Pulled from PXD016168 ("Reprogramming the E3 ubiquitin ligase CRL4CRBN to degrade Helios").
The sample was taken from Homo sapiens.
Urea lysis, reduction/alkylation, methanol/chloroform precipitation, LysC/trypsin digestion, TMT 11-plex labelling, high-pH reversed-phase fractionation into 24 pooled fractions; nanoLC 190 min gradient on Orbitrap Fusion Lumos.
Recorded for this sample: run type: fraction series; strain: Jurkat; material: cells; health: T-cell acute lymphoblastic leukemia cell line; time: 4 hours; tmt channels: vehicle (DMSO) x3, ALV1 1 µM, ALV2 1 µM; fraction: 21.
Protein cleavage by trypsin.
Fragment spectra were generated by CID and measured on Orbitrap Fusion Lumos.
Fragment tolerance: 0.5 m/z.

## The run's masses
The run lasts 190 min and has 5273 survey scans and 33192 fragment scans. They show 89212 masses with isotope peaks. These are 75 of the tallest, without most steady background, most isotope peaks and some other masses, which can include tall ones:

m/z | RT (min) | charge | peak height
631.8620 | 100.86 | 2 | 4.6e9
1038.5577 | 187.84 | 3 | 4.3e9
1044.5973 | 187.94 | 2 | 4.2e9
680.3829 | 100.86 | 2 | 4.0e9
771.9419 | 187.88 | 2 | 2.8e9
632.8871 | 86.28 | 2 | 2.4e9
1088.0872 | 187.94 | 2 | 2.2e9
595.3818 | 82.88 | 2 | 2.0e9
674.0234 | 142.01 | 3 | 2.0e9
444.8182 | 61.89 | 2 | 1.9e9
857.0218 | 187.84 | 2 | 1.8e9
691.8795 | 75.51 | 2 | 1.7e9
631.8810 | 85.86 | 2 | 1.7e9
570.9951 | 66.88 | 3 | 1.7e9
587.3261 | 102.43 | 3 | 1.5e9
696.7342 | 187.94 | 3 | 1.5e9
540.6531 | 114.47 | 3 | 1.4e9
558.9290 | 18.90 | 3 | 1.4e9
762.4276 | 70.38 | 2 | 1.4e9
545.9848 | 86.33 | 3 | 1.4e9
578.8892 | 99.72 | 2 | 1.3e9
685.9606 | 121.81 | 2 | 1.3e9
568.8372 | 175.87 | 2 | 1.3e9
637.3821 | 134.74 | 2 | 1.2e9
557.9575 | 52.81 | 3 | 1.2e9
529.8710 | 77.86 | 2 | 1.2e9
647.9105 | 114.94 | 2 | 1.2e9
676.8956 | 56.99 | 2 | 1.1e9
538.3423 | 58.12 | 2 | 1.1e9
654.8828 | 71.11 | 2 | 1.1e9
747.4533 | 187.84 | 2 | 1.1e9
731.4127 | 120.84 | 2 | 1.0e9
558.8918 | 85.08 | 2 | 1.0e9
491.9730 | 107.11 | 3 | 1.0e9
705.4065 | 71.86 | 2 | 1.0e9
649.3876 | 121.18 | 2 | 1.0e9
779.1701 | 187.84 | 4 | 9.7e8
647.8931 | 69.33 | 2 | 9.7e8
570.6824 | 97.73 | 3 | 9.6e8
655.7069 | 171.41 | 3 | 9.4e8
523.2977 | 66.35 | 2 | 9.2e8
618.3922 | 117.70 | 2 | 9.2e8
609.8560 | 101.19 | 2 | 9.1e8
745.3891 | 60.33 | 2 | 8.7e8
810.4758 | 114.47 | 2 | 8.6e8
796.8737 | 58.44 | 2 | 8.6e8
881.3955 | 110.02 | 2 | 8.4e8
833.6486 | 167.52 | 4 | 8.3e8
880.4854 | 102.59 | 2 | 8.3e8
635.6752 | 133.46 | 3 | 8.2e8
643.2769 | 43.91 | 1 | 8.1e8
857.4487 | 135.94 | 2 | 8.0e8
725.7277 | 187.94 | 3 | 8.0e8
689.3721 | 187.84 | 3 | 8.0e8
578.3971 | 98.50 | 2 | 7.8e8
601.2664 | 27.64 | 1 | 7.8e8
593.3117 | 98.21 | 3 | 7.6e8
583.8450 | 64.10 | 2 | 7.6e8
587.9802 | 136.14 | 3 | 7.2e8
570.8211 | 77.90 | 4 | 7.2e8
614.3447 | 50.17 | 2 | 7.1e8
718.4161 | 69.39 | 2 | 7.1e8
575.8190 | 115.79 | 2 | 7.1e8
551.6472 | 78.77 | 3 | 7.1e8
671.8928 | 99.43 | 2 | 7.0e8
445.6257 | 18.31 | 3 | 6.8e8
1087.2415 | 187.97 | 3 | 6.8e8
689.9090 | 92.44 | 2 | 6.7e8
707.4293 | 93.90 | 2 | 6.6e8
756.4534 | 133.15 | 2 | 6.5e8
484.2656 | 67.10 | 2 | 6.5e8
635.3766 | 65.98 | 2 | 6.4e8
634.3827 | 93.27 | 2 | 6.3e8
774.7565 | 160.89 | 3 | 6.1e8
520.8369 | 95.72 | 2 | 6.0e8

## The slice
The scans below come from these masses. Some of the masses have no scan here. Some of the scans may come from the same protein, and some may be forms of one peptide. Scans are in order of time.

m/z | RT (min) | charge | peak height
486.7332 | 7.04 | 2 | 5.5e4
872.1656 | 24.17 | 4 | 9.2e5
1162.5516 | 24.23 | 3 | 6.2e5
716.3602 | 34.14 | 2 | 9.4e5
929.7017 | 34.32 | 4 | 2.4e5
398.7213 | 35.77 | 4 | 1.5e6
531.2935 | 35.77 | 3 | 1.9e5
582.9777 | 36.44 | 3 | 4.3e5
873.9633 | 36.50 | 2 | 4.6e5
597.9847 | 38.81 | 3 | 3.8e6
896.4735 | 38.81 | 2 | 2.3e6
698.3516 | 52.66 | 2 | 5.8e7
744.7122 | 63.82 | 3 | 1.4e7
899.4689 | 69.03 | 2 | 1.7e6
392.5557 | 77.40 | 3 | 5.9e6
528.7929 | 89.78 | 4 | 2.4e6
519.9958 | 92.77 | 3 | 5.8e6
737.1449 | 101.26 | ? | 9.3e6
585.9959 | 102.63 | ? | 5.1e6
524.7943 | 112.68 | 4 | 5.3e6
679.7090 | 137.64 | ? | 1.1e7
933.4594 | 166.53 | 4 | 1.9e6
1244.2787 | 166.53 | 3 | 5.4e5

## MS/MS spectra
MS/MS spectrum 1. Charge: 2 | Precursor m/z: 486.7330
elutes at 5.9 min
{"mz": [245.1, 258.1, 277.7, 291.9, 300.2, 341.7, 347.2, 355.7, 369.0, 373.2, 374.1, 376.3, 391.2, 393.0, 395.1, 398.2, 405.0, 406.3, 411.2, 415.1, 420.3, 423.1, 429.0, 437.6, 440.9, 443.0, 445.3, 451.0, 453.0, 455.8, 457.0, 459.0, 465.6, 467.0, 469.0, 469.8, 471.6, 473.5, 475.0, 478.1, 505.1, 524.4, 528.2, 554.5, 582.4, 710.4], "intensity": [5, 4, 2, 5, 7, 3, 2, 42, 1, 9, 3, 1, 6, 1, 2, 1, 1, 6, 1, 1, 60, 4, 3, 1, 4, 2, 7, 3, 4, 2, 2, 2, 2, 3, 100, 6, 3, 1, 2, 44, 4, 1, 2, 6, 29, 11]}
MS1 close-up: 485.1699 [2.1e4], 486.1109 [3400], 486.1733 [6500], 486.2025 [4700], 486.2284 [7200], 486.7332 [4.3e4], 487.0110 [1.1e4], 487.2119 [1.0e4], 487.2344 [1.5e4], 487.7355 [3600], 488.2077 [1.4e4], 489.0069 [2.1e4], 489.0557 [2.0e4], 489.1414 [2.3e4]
Best match: unassigned

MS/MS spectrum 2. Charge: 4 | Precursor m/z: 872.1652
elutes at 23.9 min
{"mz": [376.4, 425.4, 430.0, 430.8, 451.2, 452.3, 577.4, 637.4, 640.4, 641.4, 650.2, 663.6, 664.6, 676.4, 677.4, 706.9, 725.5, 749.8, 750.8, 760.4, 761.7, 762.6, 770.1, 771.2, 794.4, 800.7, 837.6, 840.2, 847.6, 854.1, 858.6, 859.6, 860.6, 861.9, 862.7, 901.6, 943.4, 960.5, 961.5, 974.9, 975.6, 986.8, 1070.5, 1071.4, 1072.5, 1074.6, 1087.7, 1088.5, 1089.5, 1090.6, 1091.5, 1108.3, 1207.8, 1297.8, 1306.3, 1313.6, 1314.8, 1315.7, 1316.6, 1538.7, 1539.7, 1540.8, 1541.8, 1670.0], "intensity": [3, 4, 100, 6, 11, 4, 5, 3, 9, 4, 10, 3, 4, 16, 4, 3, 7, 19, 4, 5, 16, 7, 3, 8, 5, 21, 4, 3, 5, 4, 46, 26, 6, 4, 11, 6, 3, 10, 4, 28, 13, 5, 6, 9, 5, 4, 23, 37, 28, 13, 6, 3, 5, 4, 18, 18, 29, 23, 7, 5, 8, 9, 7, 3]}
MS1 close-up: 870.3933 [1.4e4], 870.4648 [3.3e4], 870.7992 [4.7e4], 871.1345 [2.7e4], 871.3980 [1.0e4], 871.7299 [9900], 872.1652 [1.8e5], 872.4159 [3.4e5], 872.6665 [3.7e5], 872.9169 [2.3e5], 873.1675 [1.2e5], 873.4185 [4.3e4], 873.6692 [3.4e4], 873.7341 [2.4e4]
Best match: DGGGENTEEAQPQPQPQPQPQAQSQPPSSNK[TMT6plex] - 90%
From: Serine/threonine-protein phosphatase 2A 56 kDa regulatory subunit delta isoform (PPP2R5D, Q14738)
Matched peaks: 430.0 -> y6++, 858.6 -> y6, 1088.5 -> b11, 1314.8 -> b25++, 974.9 -> y16++, 1089.5 -> b11 iso1, 859.6 -> y6 iso1, 749.8 -> y12++, 1313.6 -> b13, 761.7 -> y5, 960.5 -> b10, 1071.4 -> b11-NH3, 762.6 -> y5 iso1, 1070.5 -> b11-H2O, 577.4 -> y3, 1072.5 -> b11-NH3 iso1, 1538.7 -> b15, 760.4 -> b8, 986.8 -> y7, 961.5 -> b10 iso1, 664.6 -> y4, 770.1 -> b15++, 376.4 -> y1, 943.4 -> b10-NH3

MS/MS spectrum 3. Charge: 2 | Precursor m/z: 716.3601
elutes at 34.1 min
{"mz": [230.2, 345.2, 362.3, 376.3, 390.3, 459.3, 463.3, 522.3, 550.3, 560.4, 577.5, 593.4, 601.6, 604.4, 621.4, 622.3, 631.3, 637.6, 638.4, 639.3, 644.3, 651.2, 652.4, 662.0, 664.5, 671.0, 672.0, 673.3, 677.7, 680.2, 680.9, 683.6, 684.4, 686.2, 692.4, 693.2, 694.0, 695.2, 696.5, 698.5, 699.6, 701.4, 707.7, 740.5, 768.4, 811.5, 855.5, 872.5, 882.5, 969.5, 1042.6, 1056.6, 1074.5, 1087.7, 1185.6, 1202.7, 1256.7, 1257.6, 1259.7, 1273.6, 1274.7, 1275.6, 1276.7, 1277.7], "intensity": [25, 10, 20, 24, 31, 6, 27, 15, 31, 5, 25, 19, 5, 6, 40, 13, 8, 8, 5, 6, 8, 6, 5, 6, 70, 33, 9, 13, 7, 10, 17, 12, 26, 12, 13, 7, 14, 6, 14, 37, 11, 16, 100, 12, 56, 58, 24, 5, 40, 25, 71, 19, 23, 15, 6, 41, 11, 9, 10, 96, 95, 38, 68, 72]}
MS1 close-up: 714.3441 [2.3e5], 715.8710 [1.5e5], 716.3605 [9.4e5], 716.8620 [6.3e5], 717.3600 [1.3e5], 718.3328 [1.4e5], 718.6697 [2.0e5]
Best match: [TMT6plex]-C[Carbamidomethyl]C[Carbamidomethyl]AFSNSK[TMT6plex] - 99%
From: GTPase IMAP family member 7 (GIMAP7, Q8NHV1)
Matched peaks: 707.7 -> prec-H2O++, 1042.6 -> y7, 664.5 -> y4, 811.5 -> y5, 768.4 -> b4, 882.5 -> y6, 621.4 -> b3, 550.3 -> b2, 390.3 -> b1, 463.3 -> y2, 577.5 -> y3, 969.5 -> b6, 376.3 -> y1, 855.5 -> b5, 362.3 -> a1, 593.4 -> a3, 1056.6 -> b7, 522.3 -> a2, 622.3 -> b3 iso1, 604.4 -> b3-NH3, 560.4 -> y3-NH3

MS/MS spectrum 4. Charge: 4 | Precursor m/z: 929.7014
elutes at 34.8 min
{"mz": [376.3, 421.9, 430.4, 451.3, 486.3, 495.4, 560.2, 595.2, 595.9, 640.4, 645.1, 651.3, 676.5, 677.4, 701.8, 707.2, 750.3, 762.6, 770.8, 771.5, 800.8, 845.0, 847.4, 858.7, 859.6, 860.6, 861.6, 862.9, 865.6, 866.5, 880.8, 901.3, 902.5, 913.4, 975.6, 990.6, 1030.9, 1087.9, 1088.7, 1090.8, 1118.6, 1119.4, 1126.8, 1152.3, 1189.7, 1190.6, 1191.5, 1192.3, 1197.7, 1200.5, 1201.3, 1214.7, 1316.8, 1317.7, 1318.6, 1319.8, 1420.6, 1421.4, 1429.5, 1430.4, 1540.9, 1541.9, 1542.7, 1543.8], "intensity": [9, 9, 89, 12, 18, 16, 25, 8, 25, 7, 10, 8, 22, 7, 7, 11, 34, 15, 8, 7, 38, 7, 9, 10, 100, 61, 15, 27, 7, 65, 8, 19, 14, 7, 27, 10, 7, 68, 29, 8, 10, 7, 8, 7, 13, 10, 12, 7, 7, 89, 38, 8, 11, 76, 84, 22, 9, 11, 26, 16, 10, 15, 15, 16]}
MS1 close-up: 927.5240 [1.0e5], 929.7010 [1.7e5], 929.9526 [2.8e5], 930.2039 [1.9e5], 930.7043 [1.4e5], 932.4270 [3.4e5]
Relative to scan 2, this peptide measures about 230.14 Da heavier. The peaks in common include that scan's y1 and y6++. Moved by the same mass, divided by the ion's charge: that scan's b25++ to 1429.5.
Best match: [TMT6plex]-DGGGENTEEAQPQPQPQPQPQAQSQPPSSN[Deamidated]K[TMT6plex] - 80%
From: Serine/threonine-protein phosphatase 2A 56 kDa regulatory subunit delta isoform (PPP2R5D, Q14738), if the peptide is right
Matched peaks: 859.6 -> y6, 1200.5 -> y20++, 430.4 -> y6++, 1317.7 -> b11, 1087.9 -> y18++, 750.3 -> y12++, 862.9 -> y14++, 1429.5 -> b25++, 762.6 -> y5, 1189.7 -> b10, 1118.6 -> b9, 1190.6 -> b10 iso1, 376.3 -> y1, 1119.4 -> b9 iso1, 701.8 -> y11++

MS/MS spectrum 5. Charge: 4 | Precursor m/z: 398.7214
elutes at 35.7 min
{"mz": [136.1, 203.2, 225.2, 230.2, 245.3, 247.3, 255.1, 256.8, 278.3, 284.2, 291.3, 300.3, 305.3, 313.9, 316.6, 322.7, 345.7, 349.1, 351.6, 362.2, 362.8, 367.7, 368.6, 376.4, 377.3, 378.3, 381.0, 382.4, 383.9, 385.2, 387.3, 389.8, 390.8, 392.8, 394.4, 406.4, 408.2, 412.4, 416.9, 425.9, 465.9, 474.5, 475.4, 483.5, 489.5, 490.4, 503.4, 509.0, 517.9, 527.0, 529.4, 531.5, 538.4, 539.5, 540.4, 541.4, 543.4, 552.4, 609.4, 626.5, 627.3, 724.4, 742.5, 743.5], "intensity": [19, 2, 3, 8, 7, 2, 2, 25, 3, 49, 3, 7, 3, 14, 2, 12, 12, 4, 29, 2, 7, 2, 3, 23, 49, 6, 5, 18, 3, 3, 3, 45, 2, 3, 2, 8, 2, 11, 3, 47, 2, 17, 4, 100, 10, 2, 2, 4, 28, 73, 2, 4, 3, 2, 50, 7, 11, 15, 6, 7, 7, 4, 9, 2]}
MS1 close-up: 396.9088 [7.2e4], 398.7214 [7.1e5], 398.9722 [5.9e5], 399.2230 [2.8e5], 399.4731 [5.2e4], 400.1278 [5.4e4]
Best match: [TMT6plex]-FYSDSHHLK[TMT6plex] - 99%
From: PHD finger protein 3 (PHF3, Q92576)
Matched peaks: 483.5 -> y6++, 527.0 -> y7++, 540.4 -> b2, 377.3 -> b1, 284.2 -> y5+++, 425.9 -> y5++, 351.6 -> y7+++, 517.9 -> y7-H2O++, 376.4 -> y1, 136.1 -> imm(Y), 382.4 -> y4++, 474.5 -> y6-H2O++, 552.4 -> b7++, 313.9 -> y3++, 322.7 -> y6+++, 543.4 -> b7-H2O++, 489.5 -> y2, 742.5 -> b4, 541.4 -> b2 iso1, 245.3 -> y2++, 626.5 -> y3, 378.3 -> b1 iso1, 724.4 -> b4-H2O, 743.5 -> b4 iso1, 490.4 -> y2 iso1

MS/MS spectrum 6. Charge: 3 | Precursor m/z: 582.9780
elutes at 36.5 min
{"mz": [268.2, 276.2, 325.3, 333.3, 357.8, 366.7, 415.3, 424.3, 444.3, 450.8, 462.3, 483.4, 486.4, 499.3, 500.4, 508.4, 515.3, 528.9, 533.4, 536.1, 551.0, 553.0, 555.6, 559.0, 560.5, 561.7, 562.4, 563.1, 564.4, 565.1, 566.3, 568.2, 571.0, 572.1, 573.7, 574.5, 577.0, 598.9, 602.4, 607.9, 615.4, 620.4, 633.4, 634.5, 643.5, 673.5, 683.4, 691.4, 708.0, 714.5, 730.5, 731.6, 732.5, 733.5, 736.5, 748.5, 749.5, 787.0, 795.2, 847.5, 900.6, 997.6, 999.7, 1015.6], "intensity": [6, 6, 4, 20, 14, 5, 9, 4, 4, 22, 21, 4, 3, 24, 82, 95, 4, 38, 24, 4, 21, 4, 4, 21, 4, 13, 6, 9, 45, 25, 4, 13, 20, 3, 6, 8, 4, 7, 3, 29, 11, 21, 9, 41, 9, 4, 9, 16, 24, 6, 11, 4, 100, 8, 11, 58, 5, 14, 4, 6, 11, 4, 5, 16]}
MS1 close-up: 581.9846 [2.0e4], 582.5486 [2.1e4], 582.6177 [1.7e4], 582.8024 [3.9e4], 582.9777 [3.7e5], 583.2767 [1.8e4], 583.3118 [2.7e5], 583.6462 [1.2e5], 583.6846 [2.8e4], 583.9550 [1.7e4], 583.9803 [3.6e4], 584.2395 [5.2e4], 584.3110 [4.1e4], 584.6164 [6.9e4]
Best match: [TMT6plex]-ASSASVPAVGASAEGTR - 99%
From: Pantothenate kinase 2, mitochondrial (PANK2, Q9BZ23)
Matched peaks: 732.5 -> b6, 508.4 -> y11++, 500.4 -> b9++, 748.5 -> y8, 564.4 -> b11++, 634.5 -> b13-H2O++, 528.9 -> b10++, 607.9 -> b12++, 533.4 -> y5, 708.0 -> b14++, 450.8 -> b8++ or y10-H2O++, 620.4 -> y6, 462.3 -> y4, 333.3 -> y3, 691.4 -> y7, 1015.6 -> y11, 787.0 -> b16++, 736.5 -> b15++, 900.6 -> b8, 615.4 -> b5-H2O, 730.5 -> y8-H2O, 415.3 -> y9-H2O++ or b7++, 633.4 -> b5, 643.5 -> b13++, 733.5 -> b6 iso1, 598.9 -> b12-H2O++, 276.2 -> y2, 714.5 -> b6-H2O, 847.5 -> y9, 749.5 -> y8 iso1, 999.7 -> b9, 515.3 -> y5-H2O, 997.6 -> y11-H2O, 424.3 -> y9++, 444.3 -> y4-H2O, 731.6 -> y8-H2O iso1, 673.5 -> y7-H2O, 602.4 -> y6-H2O

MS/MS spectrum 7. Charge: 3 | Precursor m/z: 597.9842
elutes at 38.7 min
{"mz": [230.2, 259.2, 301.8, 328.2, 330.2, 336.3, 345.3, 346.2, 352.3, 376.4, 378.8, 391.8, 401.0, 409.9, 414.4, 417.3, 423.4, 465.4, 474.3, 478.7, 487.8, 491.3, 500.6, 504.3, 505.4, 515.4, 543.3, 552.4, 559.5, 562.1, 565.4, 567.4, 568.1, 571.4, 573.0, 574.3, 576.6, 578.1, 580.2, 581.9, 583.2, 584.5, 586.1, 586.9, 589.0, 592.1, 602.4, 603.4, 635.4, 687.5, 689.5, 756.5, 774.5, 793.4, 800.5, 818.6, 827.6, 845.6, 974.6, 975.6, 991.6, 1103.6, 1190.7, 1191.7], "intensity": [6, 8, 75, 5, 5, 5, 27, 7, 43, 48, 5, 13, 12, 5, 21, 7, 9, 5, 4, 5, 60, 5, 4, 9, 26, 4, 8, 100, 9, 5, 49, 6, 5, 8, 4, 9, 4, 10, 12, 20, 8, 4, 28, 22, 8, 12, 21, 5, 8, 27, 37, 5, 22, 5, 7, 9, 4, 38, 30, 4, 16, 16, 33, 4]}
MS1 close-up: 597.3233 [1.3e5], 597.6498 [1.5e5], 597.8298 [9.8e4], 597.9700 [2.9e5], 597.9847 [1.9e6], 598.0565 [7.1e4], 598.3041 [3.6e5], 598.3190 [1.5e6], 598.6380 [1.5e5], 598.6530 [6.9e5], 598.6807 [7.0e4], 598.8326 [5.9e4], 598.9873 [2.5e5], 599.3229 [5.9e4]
Best match: [TMT6plex]-QSELSAEESPEK[TMT6plex] - 99%
From: Coiled-coil domain-containing protein 93 (CCDC93, Q567U6)
Matched peaks: 552.4 -> b8++, 301.8 -> y3++, 487.8 -> b7++, 376.4 -> y1, 845.6 -> b6, 689.5 -> y4, 1190.7 -> b9, 974.6 -> b7, 687.5 -> b4, 345.3 -> y4++, 505.4 -> y2, 774.5 -> b5, 602.4 -> y3, 414.4 -> b6-H2O++, 1103.6 -> b8, 592.1 -> prec-H2O+++, 818.6 -> y5, 423.4 -> b6++, 574.3 -> b3, 635.4 -> b10-H2O++, 543.3 -> b8-H2O++, 800.5 -> y5-H2O, 409.9 -> y5++, 465.4 -> y6-H2O++, 330.2 -> a1, 756.5 -> b5-H2O, 603.4 -> y3 iso1, 827.6 -> b6-H2O, 975.6 -> b7 iso1, 474.3 -> y6++, 1191.7 -> b9 iso1

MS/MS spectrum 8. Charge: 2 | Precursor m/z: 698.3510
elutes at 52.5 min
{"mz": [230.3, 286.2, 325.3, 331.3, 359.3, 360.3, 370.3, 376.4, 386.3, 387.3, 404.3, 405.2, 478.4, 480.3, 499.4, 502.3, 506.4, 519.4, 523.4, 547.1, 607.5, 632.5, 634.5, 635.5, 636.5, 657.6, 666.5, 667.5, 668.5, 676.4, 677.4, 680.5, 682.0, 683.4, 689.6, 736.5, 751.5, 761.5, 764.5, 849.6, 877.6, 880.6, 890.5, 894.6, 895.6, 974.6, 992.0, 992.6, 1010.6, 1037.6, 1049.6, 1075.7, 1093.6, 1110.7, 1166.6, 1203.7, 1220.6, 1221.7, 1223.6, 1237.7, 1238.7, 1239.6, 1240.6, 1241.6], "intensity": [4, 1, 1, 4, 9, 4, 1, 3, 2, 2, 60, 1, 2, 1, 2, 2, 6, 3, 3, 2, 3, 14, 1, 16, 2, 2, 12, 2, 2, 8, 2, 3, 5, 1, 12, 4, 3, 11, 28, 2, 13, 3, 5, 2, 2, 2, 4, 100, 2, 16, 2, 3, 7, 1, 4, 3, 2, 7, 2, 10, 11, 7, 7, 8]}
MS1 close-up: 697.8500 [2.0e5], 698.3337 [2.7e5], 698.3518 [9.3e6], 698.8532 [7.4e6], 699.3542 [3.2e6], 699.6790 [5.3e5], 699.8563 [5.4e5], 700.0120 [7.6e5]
Best match: [TMT6plex]-EFEELDTQR - 99%
From: Tyrosine-protein phosphatase non-receptor type 2 (PTPN2, P17706)
Matched peaks: 992.6 -> b6, 404.3 -> y3, 764.5 -> b4, 635.5 -> b3, 1037.6 -> y8, 632.5 -> y5, 877.6 -> b5, 689.6 -> prec-H2O++, 761.5 -> y6, 359.3 -> b1, 1221.7 -> b8, 1093.6 -> b7, 506.4 -> b2, 890.5 -> y7, 331.3 -> a1, 736.5 -> a4, 1075.7 -> b7-H2O, 607.5 -> a3, 1203.7 -> b8-H2O, 387.3 -> y3-NH3, 974.6 -> b6-H2O, 636.5 -> b3 iso1, 405.2 -> y3 iso1

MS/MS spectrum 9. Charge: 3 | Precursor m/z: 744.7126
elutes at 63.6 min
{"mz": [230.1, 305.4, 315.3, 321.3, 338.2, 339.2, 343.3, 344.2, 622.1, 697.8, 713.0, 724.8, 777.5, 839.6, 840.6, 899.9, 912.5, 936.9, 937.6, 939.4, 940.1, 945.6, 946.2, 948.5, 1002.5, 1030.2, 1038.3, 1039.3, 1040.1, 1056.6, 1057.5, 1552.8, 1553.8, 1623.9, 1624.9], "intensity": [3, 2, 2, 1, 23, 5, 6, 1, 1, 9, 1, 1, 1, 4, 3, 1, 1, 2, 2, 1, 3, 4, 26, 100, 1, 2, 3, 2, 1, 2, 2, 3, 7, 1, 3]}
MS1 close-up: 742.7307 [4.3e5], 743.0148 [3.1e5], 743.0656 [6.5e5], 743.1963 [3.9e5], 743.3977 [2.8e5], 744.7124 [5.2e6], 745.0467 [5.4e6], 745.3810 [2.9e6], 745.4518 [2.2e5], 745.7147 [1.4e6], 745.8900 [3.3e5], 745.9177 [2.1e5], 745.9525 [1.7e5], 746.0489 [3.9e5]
Best match: [TMT6plex]-IPLGNDNIQQEGDRDYR - 90%
From: SR-related and CTD-associated factor 8 (SCAF8, Q9UPN6)
Matched peaks: 338.2 -> y2, 697.8 -> y11++, 343.3 -> b1, 945.6 -> y16++, 839.6 -> b6, 1038.3 -> y8, 315.3 -> a1, 305.4 -> y4++, 1039.3 -> y8 iso1, 1623.9 -> b13

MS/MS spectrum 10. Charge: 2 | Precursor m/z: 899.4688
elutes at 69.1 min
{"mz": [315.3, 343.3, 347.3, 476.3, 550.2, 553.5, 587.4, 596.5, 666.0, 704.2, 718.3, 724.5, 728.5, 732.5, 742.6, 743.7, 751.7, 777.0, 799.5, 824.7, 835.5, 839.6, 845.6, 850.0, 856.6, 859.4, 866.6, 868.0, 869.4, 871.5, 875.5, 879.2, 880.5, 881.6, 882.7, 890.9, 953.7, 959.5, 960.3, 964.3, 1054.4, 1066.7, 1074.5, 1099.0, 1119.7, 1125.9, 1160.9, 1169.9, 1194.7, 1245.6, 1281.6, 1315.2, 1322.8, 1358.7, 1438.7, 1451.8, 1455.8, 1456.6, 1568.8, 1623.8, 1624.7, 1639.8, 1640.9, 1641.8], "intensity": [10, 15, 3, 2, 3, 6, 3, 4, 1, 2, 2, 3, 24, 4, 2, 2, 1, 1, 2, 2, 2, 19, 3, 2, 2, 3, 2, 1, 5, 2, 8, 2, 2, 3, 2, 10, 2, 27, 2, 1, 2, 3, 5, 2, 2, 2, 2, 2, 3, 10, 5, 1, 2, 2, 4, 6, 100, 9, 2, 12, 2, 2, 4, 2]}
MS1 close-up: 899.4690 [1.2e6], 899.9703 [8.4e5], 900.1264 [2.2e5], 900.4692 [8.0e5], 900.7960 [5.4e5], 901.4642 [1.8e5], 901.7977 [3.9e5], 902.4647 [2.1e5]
Compared with scan 9, the neutral mass is about 434.19 Da lighter. The peaks in common include that scan's b1, b6 and b13. Shifted by that mass, divided by the ion's charge: that scan's y16++ to 728.5 (y13++ here).
Best match: [TMT6plex]-IPLGNDNIQQEGDR - 99%
From: SR-related and CTD-associated factor 8 (SCAF8, Q9UPN6)
Matched peaks: 1455.8 -> y13, 959.5 -> y8, 728.5 -> y13++, 839.6 -> b6, 343.3 -> b1, 1623.8 -> b13, 315.3 -> a1, 1245.6 -> y11, 1456.6 -> y13 iso1, 553.5 -> b3, 1451.8 -> b11, 1074.5 -> y9, 1438.7 -> y13-NH3, 732.5 -> y6, 724.5 -> b5, 1066.7 -> b8, 845.6 -> y7, 1194.7 -> b9, 347.3 -> y3, 587.4 -> y5-NH3, 1624.7 -> b13 iso1, 1358.7 -> y12, 1322.8 -> b10, 960.3 -> y8 iso1

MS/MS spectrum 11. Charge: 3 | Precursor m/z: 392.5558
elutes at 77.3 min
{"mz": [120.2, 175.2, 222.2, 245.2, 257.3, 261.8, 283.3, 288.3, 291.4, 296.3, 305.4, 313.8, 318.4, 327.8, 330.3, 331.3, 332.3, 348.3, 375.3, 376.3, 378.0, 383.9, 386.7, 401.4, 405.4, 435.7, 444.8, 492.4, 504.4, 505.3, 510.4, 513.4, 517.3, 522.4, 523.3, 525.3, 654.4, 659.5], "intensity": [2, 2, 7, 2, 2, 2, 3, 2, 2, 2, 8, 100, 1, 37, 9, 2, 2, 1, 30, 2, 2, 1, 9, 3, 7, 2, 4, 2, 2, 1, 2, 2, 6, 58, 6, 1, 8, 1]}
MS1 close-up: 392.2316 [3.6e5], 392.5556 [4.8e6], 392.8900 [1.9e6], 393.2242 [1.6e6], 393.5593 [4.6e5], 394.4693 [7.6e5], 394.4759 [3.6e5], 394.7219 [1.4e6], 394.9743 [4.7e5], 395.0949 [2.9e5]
Best match: [TMT6plex]-TWHFSIR - 99%
From: LIM domain-binding protein 1 (LDB1, Q86U70)
Matched peaks: 522.4 -> y4, 327.8 -> b3++, 375.3 -> y3, 386.7 -> prec-H2O+++, 330.3 -> y5++, 654.4 -> b3, 523.3 -> y4 iso1, 517.3 -> b2, 444.8 -> b5++, 401.4 -> b4++, 120.2 -> imm(F), 288.3 -> y2, 175.2 -> y1, 435.7 -> b5-H2O++, 504.4 -> y4-H2O, 376.3 -> y3 iso1, 659.5 -> y5

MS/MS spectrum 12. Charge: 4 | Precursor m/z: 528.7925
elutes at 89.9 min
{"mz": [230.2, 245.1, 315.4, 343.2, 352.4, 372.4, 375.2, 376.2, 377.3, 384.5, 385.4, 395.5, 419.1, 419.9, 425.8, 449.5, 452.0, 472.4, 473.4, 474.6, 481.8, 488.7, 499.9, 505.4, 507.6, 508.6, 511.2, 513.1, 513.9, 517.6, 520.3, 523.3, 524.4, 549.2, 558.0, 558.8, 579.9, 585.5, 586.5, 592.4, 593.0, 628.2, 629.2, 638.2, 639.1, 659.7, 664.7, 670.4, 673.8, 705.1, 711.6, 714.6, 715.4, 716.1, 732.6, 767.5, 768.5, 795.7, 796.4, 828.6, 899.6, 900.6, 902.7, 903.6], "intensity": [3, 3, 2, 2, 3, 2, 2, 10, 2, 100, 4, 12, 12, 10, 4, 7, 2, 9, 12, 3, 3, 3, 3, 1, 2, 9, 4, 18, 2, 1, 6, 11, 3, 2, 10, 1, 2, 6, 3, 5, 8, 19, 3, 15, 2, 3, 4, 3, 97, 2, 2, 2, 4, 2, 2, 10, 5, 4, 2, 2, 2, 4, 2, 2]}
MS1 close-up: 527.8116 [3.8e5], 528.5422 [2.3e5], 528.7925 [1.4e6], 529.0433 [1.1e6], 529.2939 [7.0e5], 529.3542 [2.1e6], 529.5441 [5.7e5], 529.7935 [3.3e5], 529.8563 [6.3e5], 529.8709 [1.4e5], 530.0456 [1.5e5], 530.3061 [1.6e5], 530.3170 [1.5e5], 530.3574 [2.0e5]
Best match: [TMT6plex]-HHSTPLIVC[Carbamidomethyl]APM[Oxidation]FK[TMT6plex] - 99%
From: Translation initiation factor eIF2B subunit beta (EIF2B2, P49770)
Matched peaks: 384.5 -> y4++, 673.8 -> b10++, 638.2 -> b9++, 395.5 -> b5++, 523.3 -> y2, 376.2 -> y1, 558.0 -> b8++, 767.5 -> y4, 508.6 -> b7++, 768.5 -> y4 iso1, 524.4 -> y2 iso1, 670.4 -> y3, 902.7 -> b6, 377.3 -> y1 iso1

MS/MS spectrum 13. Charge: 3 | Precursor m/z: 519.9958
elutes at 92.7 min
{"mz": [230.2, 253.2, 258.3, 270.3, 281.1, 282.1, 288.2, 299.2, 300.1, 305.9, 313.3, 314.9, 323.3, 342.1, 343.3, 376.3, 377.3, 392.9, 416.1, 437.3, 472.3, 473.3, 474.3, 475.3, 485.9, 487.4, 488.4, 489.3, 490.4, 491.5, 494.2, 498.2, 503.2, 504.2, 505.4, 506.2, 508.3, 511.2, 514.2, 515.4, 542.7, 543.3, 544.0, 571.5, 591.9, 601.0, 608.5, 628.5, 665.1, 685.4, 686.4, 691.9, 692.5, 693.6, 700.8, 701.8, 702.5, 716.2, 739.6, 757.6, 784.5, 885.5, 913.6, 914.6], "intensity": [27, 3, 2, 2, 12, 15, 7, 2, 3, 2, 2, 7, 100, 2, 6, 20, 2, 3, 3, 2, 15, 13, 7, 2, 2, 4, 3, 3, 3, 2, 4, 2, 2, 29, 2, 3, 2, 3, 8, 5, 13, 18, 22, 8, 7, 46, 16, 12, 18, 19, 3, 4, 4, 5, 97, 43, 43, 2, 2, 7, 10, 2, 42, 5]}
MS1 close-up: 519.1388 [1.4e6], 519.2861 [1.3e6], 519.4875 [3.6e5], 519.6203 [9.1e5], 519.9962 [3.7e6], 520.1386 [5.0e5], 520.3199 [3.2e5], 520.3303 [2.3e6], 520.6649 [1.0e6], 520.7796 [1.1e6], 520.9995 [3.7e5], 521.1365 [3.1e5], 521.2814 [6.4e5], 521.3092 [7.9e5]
Best match: [TMT6plex]-IEVNVELRK[TMT6plex] - 99%
From: Importin subunit alpha-1 (KPNA2, P52292)
Matched peaks: 323.3 -> y3++, 913.6 -> b6, 544.0 -> y7++, 376.3 -> y1, 685.4 -> b4, 608.5 -> y8++, 472.3 -> b2, 628.5 -> y3-NH3, 784.5 -> b5, 571.5 -> b3, 757.6 -> y4-NH3, 591.9 -> b8++, 914.6 -> b6 iso1, 686.4 -> b4 iso1, 392.9 -> b5++, 437.3 -> y5++, 377.3 -> y1 iso1

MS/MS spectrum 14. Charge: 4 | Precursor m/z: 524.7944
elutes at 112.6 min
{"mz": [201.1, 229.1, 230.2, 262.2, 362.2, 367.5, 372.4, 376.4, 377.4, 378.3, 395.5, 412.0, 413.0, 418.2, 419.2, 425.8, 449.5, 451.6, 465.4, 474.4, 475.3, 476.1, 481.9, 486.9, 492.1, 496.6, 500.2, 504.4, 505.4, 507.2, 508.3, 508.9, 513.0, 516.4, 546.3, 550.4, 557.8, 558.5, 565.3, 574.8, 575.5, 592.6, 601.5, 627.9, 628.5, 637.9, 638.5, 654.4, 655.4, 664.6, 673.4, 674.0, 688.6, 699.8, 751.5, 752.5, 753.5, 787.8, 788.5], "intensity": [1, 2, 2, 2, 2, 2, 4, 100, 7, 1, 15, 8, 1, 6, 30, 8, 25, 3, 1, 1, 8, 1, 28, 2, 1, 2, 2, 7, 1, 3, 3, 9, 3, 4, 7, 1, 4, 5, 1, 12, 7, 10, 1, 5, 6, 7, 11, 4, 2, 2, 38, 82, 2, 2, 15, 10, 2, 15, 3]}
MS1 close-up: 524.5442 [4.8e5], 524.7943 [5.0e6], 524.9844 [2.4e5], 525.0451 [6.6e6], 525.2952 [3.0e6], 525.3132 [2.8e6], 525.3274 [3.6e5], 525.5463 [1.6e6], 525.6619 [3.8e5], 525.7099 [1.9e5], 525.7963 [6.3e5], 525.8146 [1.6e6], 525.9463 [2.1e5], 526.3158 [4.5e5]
Relative to scan 12, this peptide measures about 15.99 Da lighter. Recurring here: that scan's b5++, b7++, b8++, b9++, b10++ and y1. Moved by the same mass: that scan's y4 to 751.5.
Best match: [TMT6plex]-HHSTPLIVC[Carbamidomethyl]APMFK[TMT6plex] - 99%
From: Translation initiation factor eIF2B subunit beta (EIF2B2, P49770)
Matched peaks: 376.4 -> y1, 673.4 -> b10++, 481.9 -> b11+++, 449.5 -> b10+++, 787.8 -> b12++, 751.5 -> y4, 395.5 -> b5++, 574.8 -> b13+++, 504.4 -> b2, 377.4 -> y1 iso1, 637.9 -> b9++, 557.8 -> b8++, 508.3 -> b7++

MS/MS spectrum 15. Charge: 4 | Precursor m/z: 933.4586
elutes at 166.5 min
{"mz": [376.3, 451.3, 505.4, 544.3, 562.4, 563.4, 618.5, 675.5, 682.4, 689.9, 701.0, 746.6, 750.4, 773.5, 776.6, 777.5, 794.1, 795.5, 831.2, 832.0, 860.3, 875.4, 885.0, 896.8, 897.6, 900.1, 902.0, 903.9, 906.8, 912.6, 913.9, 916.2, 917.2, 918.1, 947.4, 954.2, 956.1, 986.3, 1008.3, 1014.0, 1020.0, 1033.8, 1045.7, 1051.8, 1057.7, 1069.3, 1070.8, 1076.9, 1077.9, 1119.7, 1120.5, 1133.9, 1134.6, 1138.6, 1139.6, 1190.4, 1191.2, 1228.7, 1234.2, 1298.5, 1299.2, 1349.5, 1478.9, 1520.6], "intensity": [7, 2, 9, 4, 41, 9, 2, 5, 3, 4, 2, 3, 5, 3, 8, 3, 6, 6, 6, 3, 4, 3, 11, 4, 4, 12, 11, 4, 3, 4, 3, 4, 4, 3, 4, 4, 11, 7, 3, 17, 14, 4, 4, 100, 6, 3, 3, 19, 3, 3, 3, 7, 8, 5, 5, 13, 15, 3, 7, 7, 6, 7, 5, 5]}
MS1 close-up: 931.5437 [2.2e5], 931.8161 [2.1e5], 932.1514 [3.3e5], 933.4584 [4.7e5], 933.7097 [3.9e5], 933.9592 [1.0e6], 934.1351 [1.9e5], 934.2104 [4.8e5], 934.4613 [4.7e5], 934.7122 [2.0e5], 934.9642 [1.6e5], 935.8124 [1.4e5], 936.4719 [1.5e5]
Best match: [TMT6plex]-C[Carbamidomethyl]NNPGEIDVPSHELNC[Carbamidomethyl]SLLSETC[Carbamidomethyl]VTIGEK[TMT6plex] - 99%
From: PHD finger protein 3 (PHF3, Q92576)
Matched peaks: 562.4 -> y3, 1076.9 -> b17++ or y27+++, 1190.4 -> b19++, 505.4 -> y2, 563.4 -> y3 iso1, 776.6 -> y5, 1133.9 -> b18++, 376.3 -> y1, 675.5 -> y4, 1033.8 -> b16++, 544.3 -> y3-H2O, 1119.7 -> y8-NH3, 777.5 -> y5 iso1, 1228.7 -> b9, 1120.5 -> y8-NH3 iso1, 618.5 -> b3

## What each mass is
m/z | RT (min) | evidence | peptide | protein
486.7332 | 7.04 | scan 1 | unassigned | -
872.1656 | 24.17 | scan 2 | DGGGENTEEAQPQPQPQPQPQAQSQPPSSNK[TMT6plex] | PPP2R5D
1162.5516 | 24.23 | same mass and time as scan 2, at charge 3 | DGGGENTEEAQPQPQPQPQPQAQSQPPSSNK[TMT6plex] | PPP2R5D
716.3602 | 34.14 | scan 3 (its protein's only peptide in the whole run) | [TMT6plex]-C[Carbamidomethyl]C[Carbamidomethyl]AFSNSK[TMT6plex] | GIMAP7 (rests on one peptide)
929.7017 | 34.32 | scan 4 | [TMT6plex]-DGGGENTEEAQPQPQPQPQPQAQSQPPSSN[Deamidated]K[TMT6plex] (uncertain) | PPP2R5D, if the peptide is right
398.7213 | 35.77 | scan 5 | [TMT6plex]-FYSDSHHLK[TMT6plex] | PHF3
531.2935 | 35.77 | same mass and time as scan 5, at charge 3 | [TMT6plex]-FYSDSHHLK[TMT6plex] | PHF3
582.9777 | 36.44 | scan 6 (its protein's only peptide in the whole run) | [TMT6plex]-ASSASVPAVGASAEGTR | PANK2 (rests on one peptide)
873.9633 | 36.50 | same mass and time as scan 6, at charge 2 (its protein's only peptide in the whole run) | [TMT6plex]-ASSASVPAVGASAEGTR | PANK2 (rests on one peptide)
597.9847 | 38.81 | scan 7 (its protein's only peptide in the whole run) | [TMT6plex]-QSELSAEESPEK[TMT6plex] | CCDC93 (rests on one peptide)
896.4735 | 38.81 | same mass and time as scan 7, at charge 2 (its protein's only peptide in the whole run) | [TMT6plex]-QSELSAEESPEK[TMT6plex] | CCDC93 (rests on one peptide)
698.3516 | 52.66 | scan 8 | [TMT6plex]-EFEELDTQR | PTPN2
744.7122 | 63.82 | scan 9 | [TMT6plex]-IPLGNDNIQQEGDRDYR | SCAF8
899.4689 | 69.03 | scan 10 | [TMT6plex]-IPLGNDNIQQEGDR | SCAF8
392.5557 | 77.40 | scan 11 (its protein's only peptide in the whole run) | [TMT6plex]-TWHFSIR | LDB1 (rests on one peptide)
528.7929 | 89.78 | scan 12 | [TMT6plex]-HHSTPLIVC[Carbamidomethyl]APM[Oxidation]FK[TMT6plex] | EIF2B2
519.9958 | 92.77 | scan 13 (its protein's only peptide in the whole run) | [TMT6plex]-IEVNVELRK[TMT6plex] | KPNA2 (rests on one peptide)
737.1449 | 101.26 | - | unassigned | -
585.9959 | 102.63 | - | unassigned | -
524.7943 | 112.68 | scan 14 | [TMT6plex]-HHSTPLIVC[Carbamidomethyl]APMFK[TMT6plex] | EIF2B2
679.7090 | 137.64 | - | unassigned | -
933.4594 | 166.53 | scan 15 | [TMT6plex]-C[Carbamidomethyl]NNPGEIDVPSHELNC[Carbamidomethyl]SLLSETC[Carbamidomethyl]VTIGEK[TMT6plex] | PHF3
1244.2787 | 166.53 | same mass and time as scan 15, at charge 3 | [TMT6plex]-C[Carbamidomethyl]NNPGEIDVPSHELNC[Carbamidomethyl]SLLSETC[Carbamidomethyl]VTIGEK[TMT6plex] | PHF3

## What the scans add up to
- Scans 5 and 15: 2 peptides of PHD finger protein 3 (PHF3, Q92576). These scans cover residues 240-268 and 1923-1931 of its 2039 residues.
- Scans 9 and 10: 2 peptides of SR-related and CTD-associated factor 8 (SCAF8, Q9UPN6). These scans cover residues 1001-1017 of its 1271 residues.